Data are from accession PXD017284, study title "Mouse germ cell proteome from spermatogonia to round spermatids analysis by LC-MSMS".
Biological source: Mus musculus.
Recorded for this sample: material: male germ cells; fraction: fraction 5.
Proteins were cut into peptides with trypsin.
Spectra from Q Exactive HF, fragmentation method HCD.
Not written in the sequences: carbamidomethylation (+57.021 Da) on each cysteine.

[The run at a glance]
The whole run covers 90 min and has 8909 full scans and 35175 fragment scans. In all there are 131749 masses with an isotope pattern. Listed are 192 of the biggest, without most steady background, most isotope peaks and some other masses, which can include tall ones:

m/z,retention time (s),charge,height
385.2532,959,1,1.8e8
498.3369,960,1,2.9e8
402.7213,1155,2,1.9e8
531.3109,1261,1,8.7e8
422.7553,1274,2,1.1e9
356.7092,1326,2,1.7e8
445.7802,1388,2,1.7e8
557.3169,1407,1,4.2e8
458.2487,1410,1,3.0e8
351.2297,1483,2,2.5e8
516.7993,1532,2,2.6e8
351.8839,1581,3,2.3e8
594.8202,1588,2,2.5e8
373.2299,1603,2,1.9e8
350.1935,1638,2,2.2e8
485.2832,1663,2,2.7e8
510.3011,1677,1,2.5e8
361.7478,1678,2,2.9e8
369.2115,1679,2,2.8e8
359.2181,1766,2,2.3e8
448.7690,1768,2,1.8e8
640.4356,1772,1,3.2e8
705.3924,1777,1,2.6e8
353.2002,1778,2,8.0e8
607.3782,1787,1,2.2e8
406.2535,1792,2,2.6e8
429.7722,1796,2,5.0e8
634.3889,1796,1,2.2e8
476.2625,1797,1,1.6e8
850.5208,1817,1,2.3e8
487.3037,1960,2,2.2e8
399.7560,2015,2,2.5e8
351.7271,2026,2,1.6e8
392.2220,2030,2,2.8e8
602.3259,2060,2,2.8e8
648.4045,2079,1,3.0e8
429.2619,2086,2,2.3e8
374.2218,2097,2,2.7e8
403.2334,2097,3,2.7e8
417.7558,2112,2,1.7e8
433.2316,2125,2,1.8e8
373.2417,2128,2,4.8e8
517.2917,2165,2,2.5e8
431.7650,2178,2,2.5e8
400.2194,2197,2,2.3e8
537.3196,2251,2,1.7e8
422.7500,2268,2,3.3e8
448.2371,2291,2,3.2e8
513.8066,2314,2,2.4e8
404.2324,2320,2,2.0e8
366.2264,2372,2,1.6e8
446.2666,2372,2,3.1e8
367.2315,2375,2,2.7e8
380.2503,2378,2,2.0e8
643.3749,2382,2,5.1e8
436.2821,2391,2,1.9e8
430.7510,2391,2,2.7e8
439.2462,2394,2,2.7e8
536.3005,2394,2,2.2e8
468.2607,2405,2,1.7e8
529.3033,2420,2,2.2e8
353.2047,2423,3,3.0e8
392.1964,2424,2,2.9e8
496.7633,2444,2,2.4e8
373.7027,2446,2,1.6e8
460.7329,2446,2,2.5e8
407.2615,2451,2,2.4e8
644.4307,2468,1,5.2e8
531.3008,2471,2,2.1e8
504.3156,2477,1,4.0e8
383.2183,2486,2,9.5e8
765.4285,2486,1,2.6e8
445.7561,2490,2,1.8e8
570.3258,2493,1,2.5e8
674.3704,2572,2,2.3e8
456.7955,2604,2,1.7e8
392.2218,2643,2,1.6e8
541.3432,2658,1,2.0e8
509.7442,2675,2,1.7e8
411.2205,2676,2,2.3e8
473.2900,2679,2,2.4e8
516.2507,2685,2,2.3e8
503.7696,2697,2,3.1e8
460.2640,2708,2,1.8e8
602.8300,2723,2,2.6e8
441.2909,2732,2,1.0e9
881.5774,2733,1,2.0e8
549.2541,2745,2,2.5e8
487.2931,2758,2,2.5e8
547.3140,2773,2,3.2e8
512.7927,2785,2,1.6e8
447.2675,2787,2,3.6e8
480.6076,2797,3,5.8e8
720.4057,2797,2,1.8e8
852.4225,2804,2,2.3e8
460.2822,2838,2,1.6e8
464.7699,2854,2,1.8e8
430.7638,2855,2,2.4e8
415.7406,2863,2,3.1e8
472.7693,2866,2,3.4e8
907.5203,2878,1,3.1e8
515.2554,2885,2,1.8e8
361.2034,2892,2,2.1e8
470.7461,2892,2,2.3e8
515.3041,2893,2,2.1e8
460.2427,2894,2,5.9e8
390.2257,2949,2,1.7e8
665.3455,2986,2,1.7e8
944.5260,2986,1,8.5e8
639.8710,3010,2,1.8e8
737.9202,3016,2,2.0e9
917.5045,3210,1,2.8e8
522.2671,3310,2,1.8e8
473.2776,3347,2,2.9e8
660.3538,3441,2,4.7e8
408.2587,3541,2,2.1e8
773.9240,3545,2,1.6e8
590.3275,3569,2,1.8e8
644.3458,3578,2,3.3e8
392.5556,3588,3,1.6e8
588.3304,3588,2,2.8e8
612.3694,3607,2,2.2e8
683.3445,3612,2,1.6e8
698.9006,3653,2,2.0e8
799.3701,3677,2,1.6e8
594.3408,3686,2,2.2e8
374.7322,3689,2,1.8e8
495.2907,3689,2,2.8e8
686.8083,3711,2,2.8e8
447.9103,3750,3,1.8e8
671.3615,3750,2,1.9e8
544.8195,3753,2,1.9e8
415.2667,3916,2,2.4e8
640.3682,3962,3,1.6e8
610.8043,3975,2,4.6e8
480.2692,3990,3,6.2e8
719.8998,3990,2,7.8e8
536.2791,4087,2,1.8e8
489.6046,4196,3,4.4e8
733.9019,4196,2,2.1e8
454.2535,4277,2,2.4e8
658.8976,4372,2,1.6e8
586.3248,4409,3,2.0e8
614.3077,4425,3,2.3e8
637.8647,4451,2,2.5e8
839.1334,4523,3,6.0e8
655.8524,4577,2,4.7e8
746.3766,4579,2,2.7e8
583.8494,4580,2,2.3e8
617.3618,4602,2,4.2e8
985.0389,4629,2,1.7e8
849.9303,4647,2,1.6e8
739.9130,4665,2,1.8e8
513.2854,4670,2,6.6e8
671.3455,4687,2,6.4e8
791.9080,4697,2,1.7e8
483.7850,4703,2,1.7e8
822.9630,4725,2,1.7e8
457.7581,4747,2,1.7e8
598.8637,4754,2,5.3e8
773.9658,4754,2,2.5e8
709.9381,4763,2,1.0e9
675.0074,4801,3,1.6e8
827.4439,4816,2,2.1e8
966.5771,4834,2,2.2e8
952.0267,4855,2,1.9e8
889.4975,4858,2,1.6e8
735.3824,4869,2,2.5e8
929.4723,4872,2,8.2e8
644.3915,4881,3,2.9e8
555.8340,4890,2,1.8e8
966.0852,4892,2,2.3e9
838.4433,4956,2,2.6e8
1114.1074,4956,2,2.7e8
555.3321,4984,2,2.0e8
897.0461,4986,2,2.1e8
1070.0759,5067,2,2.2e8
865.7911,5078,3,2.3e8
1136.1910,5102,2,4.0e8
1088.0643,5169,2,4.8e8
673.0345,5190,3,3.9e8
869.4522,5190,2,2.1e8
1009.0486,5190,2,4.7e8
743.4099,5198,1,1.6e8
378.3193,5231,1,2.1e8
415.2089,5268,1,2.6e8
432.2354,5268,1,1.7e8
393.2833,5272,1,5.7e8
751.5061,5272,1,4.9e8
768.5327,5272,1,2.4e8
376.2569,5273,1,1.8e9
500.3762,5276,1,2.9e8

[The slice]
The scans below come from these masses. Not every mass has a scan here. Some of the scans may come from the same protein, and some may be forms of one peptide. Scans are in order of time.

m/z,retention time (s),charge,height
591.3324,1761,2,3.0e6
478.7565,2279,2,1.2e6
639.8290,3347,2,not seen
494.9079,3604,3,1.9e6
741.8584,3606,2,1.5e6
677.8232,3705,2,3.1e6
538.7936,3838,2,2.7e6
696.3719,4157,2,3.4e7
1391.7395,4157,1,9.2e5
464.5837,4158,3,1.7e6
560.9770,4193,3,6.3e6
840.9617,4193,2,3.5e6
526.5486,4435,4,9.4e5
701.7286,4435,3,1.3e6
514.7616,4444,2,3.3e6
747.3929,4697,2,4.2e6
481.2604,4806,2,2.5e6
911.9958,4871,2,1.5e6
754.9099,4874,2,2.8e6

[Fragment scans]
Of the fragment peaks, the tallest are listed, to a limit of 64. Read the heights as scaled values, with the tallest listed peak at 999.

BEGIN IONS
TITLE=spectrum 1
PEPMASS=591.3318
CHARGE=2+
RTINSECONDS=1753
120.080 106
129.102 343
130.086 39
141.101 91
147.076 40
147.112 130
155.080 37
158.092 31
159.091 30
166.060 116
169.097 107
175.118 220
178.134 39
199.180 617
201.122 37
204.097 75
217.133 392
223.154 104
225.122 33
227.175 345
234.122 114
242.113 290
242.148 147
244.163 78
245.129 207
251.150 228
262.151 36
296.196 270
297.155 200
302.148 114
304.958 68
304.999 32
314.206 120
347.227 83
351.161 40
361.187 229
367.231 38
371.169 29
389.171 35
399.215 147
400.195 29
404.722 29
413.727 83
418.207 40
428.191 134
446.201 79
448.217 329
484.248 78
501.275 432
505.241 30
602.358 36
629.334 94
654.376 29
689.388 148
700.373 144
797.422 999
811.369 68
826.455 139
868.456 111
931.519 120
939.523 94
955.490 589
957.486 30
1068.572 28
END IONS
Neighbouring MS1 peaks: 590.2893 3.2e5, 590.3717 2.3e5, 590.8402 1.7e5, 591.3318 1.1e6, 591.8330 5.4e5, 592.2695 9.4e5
Peptide: LLSAPAQPAASR
Chance of being right: 99%
Assigned peaks: 175.118: y1 | 262.151: y2 | 501.275: y5 | 629.334: y6 | 700.373: y7 | 797.422: y8 | 399.215: y8++ | 868.456: y9 | 955.490: y10 | 1068.572: y11 | 227.175: b2 | 314.206: b3 | 158.092: y1-NH3 | 484.248: y5-NH3 | 296.196: b3-H2O | 367.231: b4-H2O | 199.180: a2 | 141.101: AP-CO internal | 169.097: AP internal | 201.122: LS internal | 297.155: PAQ internal

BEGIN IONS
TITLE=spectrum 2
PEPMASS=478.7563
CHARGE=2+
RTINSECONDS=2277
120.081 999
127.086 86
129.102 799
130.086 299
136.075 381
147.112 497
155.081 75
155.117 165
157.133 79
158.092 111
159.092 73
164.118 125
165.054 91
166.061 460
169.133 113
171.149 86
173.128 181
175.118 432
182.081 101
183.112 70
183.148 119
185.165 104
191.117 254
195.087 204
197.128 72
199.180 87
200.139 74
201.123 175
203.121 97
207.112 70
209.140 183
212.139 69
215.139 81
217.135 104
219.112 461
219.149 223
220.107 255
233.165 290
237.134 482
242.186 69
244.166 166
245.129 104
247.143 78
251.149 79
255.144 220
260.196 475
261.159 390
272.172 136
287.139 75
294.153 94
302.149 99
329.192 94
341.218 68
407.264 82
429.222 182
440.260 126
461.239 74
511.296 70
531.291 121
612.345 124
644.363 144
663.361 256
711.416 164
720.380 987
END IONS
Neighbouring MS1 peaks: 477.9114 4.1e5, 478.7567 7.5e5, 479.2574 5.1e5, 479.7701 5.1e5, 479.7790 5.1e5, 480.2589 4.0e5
Peptide: VHGPFFPR
Chance of being right: 99%
Assigned peaks: 175.118: y1 | 272.172: y2 | 663.361: y5 | 720.380: y6 | 429.222: y7++ | 237.134: b2 | 294.153: b3 | 158.092: y1-NH3 | 255.144: y2-NH3 | 209.140: a2 | 302.149: GPF internal | 120.081: imm(F)

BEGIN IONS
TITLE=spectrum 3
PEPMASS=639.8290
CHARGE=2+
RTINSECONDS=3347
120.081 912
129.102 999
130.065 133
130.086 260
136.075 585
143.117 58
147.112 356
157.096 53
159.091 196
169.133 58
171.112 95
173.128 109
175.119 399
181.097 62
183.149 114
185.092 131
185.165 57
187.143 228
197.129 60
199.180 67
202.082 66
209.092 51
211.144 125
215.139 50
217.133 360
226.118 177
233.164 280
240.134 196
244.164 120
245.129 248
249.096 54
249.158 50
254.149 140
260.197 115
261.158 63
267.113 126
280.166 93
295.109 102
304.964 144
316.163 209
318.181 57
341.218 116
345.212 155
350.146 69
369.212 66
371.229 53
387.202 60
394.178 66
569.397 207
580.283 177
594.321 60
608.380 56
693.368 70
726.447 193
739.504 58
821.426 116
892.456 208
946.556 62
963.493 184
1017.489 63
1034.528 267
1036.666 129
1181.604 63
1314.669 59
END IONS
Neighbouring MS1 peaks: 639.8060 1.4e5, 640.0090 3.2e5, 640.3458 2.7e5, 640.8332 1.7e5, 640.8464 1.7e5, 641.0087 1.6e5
Peptide: PFAAAQIGNSFR
Chance of being right: 99%
Assigned peaks: 175.119: y1 | 580.283: y5 | 693.368: y6 | 821.426: y7 | 892.456: y8 | 963.493: y9 | 1034.528: y10 | 1181.604: y11 | 245.129: b2 | 316.163: b3 | 387.202: b4 | 217.133: a2 | 120.081: imm(F)

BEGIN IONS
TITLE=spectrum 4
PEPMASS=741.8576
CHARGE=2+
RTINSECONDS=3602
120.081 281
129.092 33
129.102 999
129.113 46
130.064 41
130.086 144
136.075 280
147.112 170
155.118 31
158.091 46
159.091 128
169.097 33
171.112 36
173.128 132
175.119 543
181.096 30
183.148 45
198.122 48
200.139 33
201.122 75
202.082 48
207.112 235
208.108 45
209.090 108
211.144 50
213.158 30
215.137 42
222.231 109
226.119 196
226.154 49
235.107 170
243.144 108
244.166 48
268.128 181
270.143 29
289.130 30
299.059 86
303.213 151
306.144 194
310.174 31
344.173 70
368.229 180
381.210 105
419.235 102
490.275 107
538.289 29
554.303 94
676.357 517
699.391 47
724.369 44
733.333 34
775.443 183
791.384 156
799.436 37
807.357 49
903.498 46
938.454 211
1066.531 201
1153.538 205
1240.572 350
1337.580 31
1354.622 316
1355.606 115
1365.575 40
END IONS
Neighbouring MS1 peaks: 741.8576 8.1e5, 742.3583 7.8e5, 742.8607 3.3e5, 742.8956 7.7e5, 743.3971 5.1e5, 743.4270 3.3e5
Peptide: KNSSQFDWALMR
Chance of being right: 99%
Assigned peaks: 175.119: y1 | 419.235: y3 | 490.275: y4 | 676.357: y5 | 791.384: y6 | 938.454: y7 | 1153.538: y9 | 1240.572: y10 | 1354.622: y11 | 243.144: b2 | 807.357: b7 | 158.091: y1-NH3 | 289.130: y2-NH3 | 1337.580: y11-NH3 | 226.119: b2-NH3 | 202.082: NS internal | 120.081: imm(F) | 129.113: imm(R) | 159.091: imm(W)

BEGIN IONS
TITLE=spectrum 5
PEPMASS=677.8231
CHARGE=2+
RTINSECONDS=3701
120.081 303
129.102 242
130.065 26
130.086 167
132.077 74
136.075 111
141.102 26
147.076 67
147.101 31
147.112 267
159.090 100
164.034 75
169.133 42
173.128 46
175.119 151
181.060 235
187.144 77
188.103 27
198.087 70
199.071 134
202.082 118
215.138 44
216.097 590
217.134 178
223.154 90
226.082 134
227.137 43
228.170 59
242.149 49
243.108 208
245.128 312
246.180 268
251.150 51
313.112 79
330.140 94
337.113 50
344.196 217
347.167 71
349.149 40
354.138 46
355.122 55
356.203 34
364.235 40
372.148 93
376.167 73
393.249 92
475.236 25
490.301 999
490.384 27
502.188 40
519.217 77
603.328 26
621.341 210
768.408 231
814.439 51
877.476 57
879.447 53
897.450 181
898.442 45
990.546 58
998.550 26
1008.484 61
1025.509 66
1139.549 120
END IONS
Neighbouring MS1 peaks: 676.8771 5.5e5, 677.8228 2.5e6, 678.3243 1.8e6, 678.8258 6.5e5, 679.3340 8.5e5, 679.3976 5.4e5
Peptide: SQNQEFMPFVK
Chance of being right: 99%
Assigned peaks: 147.112: y1 | 246.180: y2 | 393.249: y3 | 490.301: y4 | 621.341: y5 | 768.408: y6 | 897.450: y7 | 1025.509: y8 | 1139.549: y9 | 216.097: b2 | 330.140: b3 | 129.102: y1-H2O | 130.086: y1-NH3 | 228.170: y2-H2O | 879.447: y7-H2O | 1008.484: y8-NH3 | 198.087: b2-H2O | 199.071: b2-NH3 | 313.112: b3-NH3 | 188.103: a2 | 217.134: PF-CO internal | 243.108: QN internal | 245.128: PF internal | 344.196: PFV internal | 354.138: NQE-H2O internal | 372.148: NQE internal | 376.167: FMP internal | 475.236: MPFV internal | 519.217: NQEF internal | 120.081: imm(F)

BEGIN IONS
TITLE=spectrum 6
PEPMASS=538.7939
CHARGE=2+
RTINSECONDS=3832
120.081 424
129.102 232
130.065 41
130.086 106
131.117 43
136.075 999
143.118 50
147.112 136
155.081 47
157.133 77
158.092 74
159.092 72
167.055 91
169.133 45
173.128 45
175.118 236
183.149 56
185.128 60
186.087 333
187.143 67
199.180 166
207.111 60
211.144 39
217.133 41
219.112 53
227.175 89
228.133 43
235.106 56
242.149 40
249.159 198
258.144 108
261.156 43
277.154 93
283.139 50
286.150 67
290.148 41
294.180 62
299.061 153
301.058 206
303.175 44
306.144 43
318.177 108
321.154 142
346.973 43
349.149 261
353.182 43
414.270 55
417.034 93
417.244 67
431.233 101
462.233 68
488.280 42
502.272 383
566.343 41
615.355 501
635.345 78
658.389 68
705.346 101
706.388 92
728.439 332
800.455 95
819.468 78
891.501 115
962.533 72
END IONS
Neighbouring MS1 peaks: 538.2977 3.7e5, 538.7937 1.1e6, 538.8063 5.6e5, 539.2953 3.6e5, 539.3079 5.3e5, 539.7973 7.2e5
Peptide: (+43.01)-AAYLLAQQR
Chance of being right: 85%
Runners-up: something else (15%)
Assigned peaks: 175.118: y1 | 303.175: y2 | 431.233: y3 | 502.272: y4 | 615.355: y5 | 728.439: y6 | 891.501: y7 | 962.533: y8 | 186.087: b2 | 349.149: b3 | 462.233: b4 | 286.150: y2-NH3 | 158.092: a2 | 321.154: a3 | 157.133: LA-CO internal | 185.128: LA internal | 199.180: LL-CO internal | 207.111: AY-CO internal | 227.175: LL internal | 235.106: AY internal | 249.159: YL-CO internal | 277.154: YL internal | 136.075: imm(Y)

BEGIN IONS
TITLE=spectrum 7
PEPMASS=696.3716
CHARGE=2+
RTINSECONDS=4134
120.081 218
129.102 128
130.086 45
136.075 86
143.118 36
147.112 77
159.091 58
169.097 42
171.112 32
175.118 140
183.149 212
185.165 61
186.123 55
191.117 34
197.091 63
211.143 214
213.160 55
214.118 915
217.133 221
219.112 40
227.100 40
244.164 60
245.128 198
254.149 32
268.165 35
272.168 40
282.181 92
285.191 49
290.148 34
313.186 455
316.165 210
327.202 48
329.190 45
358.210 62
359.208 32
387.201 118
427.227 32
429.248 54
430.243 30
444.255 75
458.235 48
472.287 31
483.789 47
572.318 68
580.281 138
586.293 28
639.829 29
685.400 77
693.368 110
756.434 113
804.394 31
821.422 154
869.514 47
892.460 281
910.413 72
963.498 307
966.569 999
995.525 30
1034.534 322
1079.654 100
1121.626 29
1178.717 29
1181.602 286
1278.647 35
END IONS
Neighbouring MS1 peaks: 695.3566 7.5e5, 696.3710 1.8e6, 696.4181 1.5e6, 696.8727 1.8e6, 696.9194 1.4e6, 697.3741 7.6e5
Against scan 3, this peptide measures about 113.09 Da heavier. Shared peaks include that scan's y1, y5, y6, y7, y8, y9, y10 and y11. Shifted by that mass: scan 3's b2 to 358.210 (b3 here), b3 to 429.248 (b4 here).
Peptide: LPFAAAQIGNSFR
Chance of being right: 99%
Assigned peaks: 175.118: y1 | 580.281: y5 | 693.368: y6 | 821.422: y7 | 892.460: y8 | 963.498: y9 | 1034.534: y10 | 1181.602: y11 | 1278.647: y12 | 639.829: y12++ | 211.143: b2 | 358.210: b3 | 429.248: b4 | 804.394: y7-NH3 | 183.149: a2 | 290.148: FAA internal | 316.165: PFA internal | 387.201: PFAA internal | 458.235: PFAAA internal | 586.293: PFAAAQ internal | 120.081: imm(F)
Probable co-eluting peptide: VNVLPLALQPTAR (2+), giving 214.118: b2 | 313.186: b3 | 444.255: y4 | 685.400: y6 | 756.434: y7 | 869.514: y8 | 966.569: y9 | 1079.654: y10 | 1178.717: y11

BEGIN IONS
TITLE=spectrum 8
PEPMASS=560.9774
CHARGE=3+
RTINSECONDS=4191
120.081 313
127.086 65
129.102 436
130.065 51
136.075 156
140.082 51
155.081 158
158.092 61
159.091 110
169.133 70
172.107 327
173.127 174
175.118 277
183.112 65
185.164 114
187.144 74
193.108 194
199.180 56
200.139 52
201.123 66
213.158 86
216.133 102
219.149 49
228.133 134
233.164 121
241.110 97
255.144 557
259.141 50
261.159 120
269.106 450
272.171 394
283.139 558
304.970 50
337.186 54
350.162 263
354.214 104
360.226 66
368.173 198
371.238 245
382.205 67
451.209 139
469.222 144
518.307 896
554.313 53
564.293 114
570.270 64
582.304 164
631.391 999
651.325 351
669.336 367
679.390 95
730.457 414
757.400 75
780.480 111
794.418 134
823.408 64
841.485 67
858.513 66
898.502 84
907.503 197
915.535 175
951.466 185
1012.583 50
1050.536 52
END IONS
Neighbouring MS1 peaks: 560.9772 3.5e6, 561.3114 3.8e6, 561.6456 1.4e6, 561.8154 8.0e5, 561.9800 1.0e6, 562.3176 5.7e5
Peptide: HMVTLSPGQVLFVPR
Chance of being right: 99%
Assigned peaks: 175.118: y1 | 272.171: y2 | 371.238: y3 | 518.307: y4 | 631.391: y5 | 730.457: y6 | 858.513: y7 | 915.535: y8 | 1012.583: y9 | 269.106: b2 | 368.173: b3 | 469.222: b4 | 582.304: b5 | 669.336: b6 | 823.408: b8 | 951.466: b9 | 1050.536: b10 | 158.092: y1-NH3 | 255.144: y2-NH3 | 354.214: y3-NH3 | 841.485: y7-NH3 | 898.502: y8-NH3 | 350.162: b3-H2O | 451.209: b4-H2O | 564.293: b5-H2O | 651.325: b6-H2O | 241.110: a2 | 554.313: a5 | 127.086: PG-CO internal | 155.081: PG internal | 173.127: VT-CO internal | 183.112: VT-H2O internal | 185.164: VL-CO internal | 200.139: QV-CO internal | 201.123: VT internal | 213.158: VL internal | 228.133: QV internal | 233.164: LF-CO internal | 261.159: LF internal | 283.139: PGQ internal | 360.226: VLF internal | 382.205: PGQV internal | 120.081: imm(F)

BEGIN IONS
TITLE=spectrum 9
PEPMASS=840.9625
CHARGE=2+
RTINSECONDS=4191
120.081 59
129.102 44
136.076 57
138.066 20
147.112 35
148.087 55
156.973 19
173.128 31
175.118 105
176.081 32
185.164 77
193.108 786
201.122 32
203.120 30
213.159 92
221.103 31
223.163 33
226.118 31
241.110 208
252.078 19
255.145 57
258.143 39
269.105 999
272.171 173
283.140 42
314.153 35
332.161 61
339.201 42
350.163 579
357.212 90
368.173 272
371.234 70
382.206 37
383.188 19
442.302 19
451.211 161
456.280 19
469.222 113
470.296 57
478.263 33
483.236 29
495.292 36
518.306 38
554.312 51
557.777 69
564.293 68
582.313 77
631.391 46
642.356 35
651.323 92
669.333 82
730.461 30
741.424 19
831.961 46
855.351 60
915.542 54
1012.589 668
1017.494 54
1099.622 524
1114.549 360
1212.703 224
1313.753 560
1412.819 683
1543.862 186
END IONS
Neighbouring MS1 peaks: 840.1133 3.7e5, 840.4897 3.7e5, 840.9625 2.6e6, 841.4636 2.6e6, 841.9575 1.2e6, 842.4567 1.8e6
Same neutral mass as scan 8, at another charge and at about the same time. Recurring here: that scan's b6, y1, y2, y4, y5, y6, y8 and y9.
Peptide: HMVTLSPGQVLFVPR
Chance of being right: 99%
Assigned peaks: 175.118: y1 | 272.171: y2 | 518.306: y4 | 631.391: y5 | 730.461: y6 | 915.542: y8 | 1012.589: y9 | 1099.622: y10 | 1212.703: y11 | 1313.753: y12 | 1412.819: y13 | 1543.862: y14 | 269.105: b2 | 368.173: b3 | 469.222: b4 | 669.333: b6 | 255.145: y2-NH3 | 350.163: b3-H2O | 451.211: b4-H2O | 564.293: b5-H2O | 651.323: b6-H2O | 241.110: a2 | 831.961: precursor-H2O++ | 173.128: VT-CO internal | 185.164: VL-CO internal | 201.122: VT internal | 213.159: VL internal | 283.140: PGQ internal | 314.153: MVT-H2O internal | 332.161: MVT internal | 382.206: PGQV internal | 495.292: PGQVL internal | 642.356: PGQVLF internal | 120.081: imm(F)

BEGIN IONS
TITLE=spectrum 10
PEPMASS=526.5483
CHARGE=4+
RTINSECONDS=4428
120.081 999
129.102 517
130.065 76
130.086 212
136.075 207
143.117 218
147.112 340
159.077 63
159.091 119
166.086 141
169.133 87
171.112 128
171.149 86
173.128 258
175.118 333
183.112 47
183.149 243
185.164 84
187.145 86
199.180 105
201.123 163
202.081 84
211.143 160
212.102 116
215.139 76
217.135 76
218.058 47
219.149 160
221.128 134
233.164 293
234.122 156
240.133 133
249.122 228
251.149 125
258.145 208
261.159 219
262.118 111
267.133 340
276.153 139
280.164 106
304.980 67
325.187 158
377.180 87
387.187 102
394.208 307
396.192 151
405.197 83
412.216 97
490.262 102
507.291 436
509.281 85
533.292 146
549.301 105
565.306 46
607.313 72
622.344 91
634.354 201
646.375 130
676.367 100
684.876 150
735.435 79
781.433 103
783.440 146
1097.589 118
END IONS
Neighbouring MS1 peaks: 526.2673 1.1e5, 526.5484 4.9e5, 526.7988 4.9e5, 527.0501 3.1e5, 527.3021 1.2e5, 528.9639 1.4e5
Peptide: NPLSLPLTGLSNLHLKEEK
Chance of being right: 99%
Assigned peaks: 147.112: y1 | 276.153: y2 | 405.197: y3 | 533.292: y4 | 646.375: y5 | 783.440: y6 | 1097.589: y9 | 549.301: y9++ | 634.354: y11++ | 684.876: y12++ | 212.102: b2 | 325.187: b3 | 412.216: b4 | 622.344: b6 | 735.435: b7 | 129.102: y1-H2O | 130.086: y1-NH3 | 258.145: y2-H2O | 387.187: y3-H2O | 676.367: y12-NH3++ | 781.433: y14-NH3++ | 394.208: b4-H2O | 507.291: b5-H2O

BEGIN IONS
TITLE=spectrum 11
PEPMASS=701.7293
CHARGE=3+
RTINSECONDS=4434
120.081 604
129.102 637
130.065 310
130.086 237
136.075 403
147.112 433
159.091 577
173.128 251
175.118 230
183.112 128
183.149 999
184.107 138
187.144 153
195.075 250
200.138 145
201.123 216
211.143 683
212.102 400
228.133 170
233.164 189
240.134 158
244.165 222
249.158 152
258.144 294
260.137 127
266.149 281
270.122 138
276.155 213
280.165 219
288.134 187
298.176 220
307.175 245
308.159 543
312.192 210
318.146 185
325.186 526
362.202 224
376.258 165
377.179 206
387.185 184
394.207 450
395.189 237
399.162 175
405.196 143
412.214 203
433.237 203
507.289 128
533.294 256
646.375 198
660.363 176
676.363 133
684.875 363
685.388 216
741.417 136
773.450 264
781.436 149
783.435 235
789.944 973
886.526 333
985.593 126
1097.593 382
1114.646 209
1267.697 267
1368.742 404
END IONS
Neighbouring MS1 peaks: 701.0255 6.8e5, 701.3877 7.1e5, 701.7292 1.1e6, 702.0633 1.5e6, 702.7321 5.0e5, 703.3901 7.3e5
Same neutral mass as scan 10, at another charge and at about the same time. Recurring here: scan 10's y1, y2, y3, y4, y5, y6, y9 and y12++.
Peptide: NPLSLPLTGLSNLHLKEEK
Chance of being right: 99%
Assigned peaks: 147.112: y1 | 276.155: y2 | 405.196: y3 | 533.294: y4 | 646.375: y5 | 783.435: y6 | 1097.593: y9 | 1267.697: y11 | 1368.742: y12 | 684.875: y12++ | 741.417: y13++ | 789.944: y14++ | 212.102: b2 | 325.186: b3 | 412.214: b4 | 129.102: y1-H2O | 130.086: y1-NH3 | 258.144: y2-H2O | 387.185: y3-H2O | 676.363: y12-NH3++ | 781.436: y14-NH3++ | 195.075: b2-NH3 | 307.175: b3-H2O | 308.159: b3-NH3 | 394.207: b4-H2O | 395.189: b4-NH3 | 507.289: b5-H2O | 184.107: a2 | 173.128: LS-CO internal | 183.112: LS-H2O internal | 183.149: PL-CO internal | 200.138: NL-CO internal | 201.123: LS internal | 211.143: PL internal | 228.133: NL internal | 280.165: PLS-H2O internal | 298.176: PLS internal | 312.192: PLT internal
Probable co-eluting peptide: WTEVLLNIASQK (2+), giving 288.134: b2 | 362.202: y3 | 433.237: y4 | 660.363: y6 | 773.450: y7 | 1114.646: y10

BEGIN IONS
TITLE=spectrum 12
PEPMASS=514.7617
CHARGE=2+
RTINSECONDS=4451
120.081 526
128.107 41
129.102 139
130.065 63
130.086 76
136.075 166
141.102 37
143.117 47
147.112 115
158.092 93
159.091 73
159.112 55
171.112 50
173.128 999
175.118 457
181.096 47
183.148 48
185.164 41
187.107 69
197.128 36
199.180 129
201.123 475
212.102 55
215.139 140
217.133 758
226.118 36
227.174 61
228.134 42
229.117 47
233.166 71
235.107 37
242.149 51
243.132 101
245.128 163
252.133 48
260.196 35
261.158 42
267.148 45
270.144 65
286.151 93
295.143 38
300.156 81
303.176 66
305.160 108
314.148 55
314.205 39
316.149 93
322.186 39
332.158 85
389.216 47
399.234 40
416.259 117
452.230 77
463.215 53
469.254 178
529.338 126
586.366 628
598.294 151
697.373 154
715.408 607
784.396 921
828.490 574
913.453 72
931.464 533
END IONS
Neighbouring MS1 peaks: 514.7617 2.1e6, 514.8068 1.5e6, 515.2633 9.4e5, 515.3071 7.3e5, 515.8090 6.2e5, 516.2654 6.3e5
Peptide: PFSVEFFR
Chance of being right: 99%
Assigned peaks: 175.118: y1 | 322.186: y2 | 469.254: y3 | 598.294: y4 | 784.396: y6 | 931.464: y7 | 245.128: b2 | 332.158: b3 | 158.092: y1-NH3 | 305.160: y2-NH3 | 452.230: y3-NH3 | 913.453: y7-H2O | 314.148: b3-H2O | 217.133: a2 | 159.112: SV-CO internal | 187.107: SV internal | 201.123: VE-CO internal | 229.117: VE internal | 235.107: FS internal | 267.148: FF-CO internal | 295.143: FF internal | 316.149: SVE internal | 463.215: FSVE internal | 120.081: imm(F)

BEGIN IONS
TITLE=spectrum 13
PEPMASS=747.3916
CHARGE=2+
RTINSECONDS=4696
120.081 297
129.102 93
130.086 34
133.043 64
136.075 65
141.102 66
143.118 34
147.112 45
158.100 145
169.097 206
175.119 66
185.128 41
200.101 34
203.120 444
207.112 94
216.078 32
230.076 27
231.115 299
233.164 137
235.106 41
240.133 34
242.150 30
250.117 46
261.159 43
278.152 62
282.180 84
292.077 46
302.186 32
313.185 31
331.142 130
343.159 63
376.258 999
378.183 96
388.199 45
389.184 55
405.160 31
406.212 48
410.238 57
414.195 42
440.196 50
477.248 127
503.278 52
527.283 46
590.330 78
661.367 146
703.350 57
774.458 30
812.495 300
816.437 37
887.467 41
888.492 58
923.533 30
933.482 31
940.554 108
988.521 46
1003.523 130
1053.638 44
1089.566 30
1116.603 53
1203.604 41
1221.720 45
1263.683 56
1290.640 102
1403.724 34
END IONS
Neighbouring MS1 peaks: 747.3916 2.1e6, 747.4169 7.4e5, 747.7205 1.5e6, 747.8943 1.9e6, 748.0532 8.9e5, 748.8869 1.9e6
Peptide: MVFIN(+0.98)NIALAQMK
Chance of being right: 98%
Assigned peaks: 147.112: y1 | 278.152: y2 | 406.212: y3 | 477.248: y4 | 590.330: y5 | 661.367: y6 | 774.458: y7 | 888.492: y8 | 1003.523: y9 | 1116.603: y10 | 1263.683: y11 | 231.115: b2 | 378.183: b3 | 129.102: y1-H2O | 130.086: y1-NH3 | 388.199: y3-H2O | 389.184: y3-NH3 | 203.120: a2 | 313.185: LAQ internal | 331.142: AQM internal | 343.159: IN(+0.98)N internal | 414.195: N(+0.98)NIA internal | 120.081: imm(F)

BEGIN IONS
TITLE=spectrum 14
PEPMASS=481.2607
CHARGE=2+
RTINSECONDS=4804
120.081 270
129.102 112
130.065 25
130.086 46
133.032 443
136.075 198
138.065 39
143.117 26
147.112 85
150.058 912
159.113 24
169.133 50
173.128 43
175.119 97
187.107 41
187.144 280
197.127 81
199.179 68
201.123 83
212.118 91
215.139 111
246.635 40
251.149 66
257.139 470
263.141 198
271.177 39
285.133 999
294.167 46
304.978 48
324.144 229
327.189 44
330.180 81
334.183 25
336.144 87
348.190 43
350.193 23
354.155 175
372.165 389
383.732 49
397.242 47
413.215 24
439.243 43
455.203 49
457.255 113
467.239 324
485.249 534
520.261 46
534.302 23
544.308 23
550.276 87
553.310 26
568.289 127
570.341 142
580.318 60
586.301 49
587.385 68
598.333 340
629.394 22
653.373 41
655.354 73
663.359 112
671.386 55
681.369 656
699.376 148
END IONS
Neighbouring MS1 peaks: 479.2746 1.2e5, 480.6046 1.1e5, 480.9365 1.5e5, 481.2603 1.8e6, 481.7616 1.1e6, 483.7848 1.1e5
Peptide: HFSLLTIM
Chance of being right: 99%
Assigned peaks: 150.058: y1 | 263.141: y2 | 285.133: b2 | 372.165: b3 | 485.249: b4 | 598.333: b5 | 699.376: b6 | 350.193: b6++ | 354.155: b3-H2O | 467.239: b4-H2O | 580.318: b5-H2O | 681.369: b6-H2O | 257.139: a2 | 457.255: a4 | 570.341: a5 | 671.386: a6 | 173.128: SL-CO internal | 187.144: LT-CO internal | 197.127: LT-H2O internal | 201.123: SL internal | 215.139: LT internal | 330.180: FSL-H2O internal | 348.190: FSL internal | 120.081: imm(F)

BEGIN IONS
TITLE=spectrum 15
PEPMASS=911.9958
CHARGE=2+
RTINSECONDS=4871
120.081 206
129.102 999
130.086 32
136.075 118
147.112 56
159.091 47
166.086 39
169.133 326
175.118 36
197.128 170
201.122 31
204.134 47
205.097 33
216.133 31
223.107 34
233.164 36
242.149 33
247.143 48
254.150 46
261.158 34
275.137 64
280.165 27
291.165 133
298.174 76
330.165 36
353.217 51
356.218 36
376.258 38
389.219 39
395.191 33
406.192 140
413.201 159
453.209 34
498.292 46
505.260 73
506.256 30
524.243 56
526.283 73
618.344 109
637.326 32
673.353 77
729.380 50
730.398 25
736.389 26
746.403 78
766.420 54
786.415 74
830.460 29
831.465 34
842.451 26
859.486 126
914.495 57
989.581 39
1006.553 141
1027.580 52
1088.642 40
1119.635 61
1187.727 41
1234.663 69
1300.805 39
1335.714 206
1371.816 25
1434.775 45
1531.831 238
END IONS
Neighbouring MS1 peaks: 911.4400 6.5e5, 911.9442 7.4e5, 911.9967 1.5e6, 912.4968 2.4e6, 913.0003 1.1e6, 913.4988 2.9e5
Peptide: YKPVTDLFLQLVDSGK
Chance of being right: 99%
Assigned peaks: 147.112: y1 | 204.134: y2 | 291.165: y3 | 406.192: y4 | 505.260: y5 | 618.344: y6 | 746.403: y7 | 859.486: y8 | 1006.553: y9 | 1119.635: y10 | 1234.663: y11 | 1335.714: y12 | 1434.775: y13 | 1531.831: y14 | 766.420: y14++ | 830.460: y15++ | 389.219: b3 | 129.102: y1-H2O | 130.086: y1-NH3 | 729.380: y7-NH3 | 275.137: b2-NH3 | 169.133: PV-CO internal | 197.128: PV internal | 201.122: VT internal | 233.164: LF-CO internal | 242.149: LQ internal | 261.158: LF internal | 280.165: PVT-H2O internal | 298.174: PVT internal | 330.165: TDL internal | 413.201: PVTD internal | 526.283: PVTDL internal | 673.353: PVTDLF internal | 120.081: imm(F) | 136.075: imm(Y)

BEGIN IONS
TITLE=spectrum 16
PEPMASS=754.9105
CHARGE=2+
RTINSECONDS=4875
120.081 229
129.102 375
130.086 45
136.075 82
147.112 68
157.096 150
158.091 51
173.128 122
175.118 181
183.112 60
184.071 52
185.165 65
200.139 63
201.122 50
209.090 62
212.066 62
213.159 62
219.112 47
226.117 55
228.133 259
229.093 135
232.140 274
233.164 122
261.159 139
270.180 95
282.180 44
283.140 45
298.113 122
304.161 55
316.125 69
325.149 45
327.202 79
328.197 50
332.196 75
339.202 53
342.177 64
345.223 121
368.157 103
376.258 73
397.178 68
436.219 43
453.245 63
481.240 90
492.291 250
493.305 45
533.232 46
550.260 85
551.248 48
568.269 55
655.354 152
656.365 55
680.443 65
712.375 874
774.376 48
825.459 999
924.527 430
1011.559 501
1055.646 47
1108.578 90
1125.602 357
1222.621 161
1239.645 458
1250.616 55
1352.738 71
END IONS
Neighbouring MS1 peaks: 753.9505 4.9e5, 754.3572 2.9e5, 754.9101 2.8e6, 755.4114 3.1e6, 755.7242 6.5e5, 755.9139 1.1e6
Peptide: GVINNSVLGYFIGR
Chance of being right: 99%
Assigned peaks: 175.118: y1 | 232.140: y2 | 345.223: y3 | 492.291: y4 | 655.354: y5 | 712.375: y6 | 825.459: y7 | 924.527: y8 | 1011.559: y9 | 1125.602: y10 | 1239.645: y11 | 1352.738: y12 | 157.096: b2 | 270.180: b3 | 158.091: y1-NH3 | 328.197: y3-NH3 | 1108.578: y10-NH3 | 1222.621: y11-NH3 | 481.240: b5-NH3 | 568.269: b6-NH3 | 129.102: a2 | 185.165: VI-CO internal | 200.139: IN-CO internal | 213.159: VI internal | 228.133: IN internal | 229.093: NN internal | 233.164: FI-CO internal | 261.159: FI internal | 298.113: NNS-H2O internal | 316.125: NNS internal | 327.202: VIN internal | 342.177: INN internal | 368.157: GYF internal | 120.081: imm(F) | 136.075: imm(Y)

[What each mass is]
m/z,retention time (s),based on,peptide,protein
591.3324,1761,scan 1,LLSAPAQPAASR,Gars1
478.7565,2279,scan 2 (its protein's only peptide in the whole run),VHGPFFPR,Shcbp1l (rests on one peptide)
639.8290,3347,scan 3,PFAAAQIGNSFR,Gars1
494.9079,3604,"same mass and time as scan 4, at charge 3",KNSSQFDWALMR,Lrpprc
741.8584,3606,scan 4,KNSSQFDWALMR,Lrpprc
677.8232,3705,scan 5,SQNQEFMPFVK,Gars1
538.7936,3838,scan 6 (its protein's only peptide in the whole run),(+43.01)-AAYLLAQQR,Gcna (rests on one peptide)
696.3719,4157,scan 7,LPFAAAQIGNSFR,Gars1
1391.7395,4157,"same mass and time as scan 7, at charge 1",LPFAAAQIGNSFR,Gars1
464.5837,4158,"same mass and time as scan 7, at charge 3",LPFAAAQIGNSFR,Gars1
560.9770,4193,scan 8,HMVTLSPGQVLFVPR,Hspbap1
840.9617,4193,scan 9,HMVTLSPGQVLFVPR,Hspbap1
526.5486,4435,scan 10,NPLSLPLTGLSNLHLKEEK,Ddx19b
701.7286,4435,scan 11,NPLSLPLTGLSNLHLKEEK,Ddx19b
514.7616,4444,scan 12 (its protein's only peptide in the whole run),PFSVEFFR,Utp6 (rests on one peptide)
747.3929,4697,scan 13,MVFIN(+0.98)NIALAQMK,Lrpprc
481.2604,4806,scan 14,HFSLLTIM,"GC of Bos taurus, a contaminant"
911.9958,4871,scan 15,YKPVTDLFLQLVDSGK,Lrpprc
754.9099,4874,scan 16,GVINNSVLGYFIGR,Gars1

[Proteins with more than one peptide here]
- Scans 1, 3, 5, 7 and 16: 5 peptides of Glycine--tRNA ligase (Gars1, Q9CZD3). These scans cover residues 33-44, 309-321, 389-402 and 612-622 of its 729 residues.
- Scans 4, 13 and 15: 3 peptides of Leucine-rich PPR motif-containing protein, mitochondrial (Lrpprc, Q6PB66). These scans cover residues 77-88, 1175-1187 and 1249-1264 of its 1392 residues.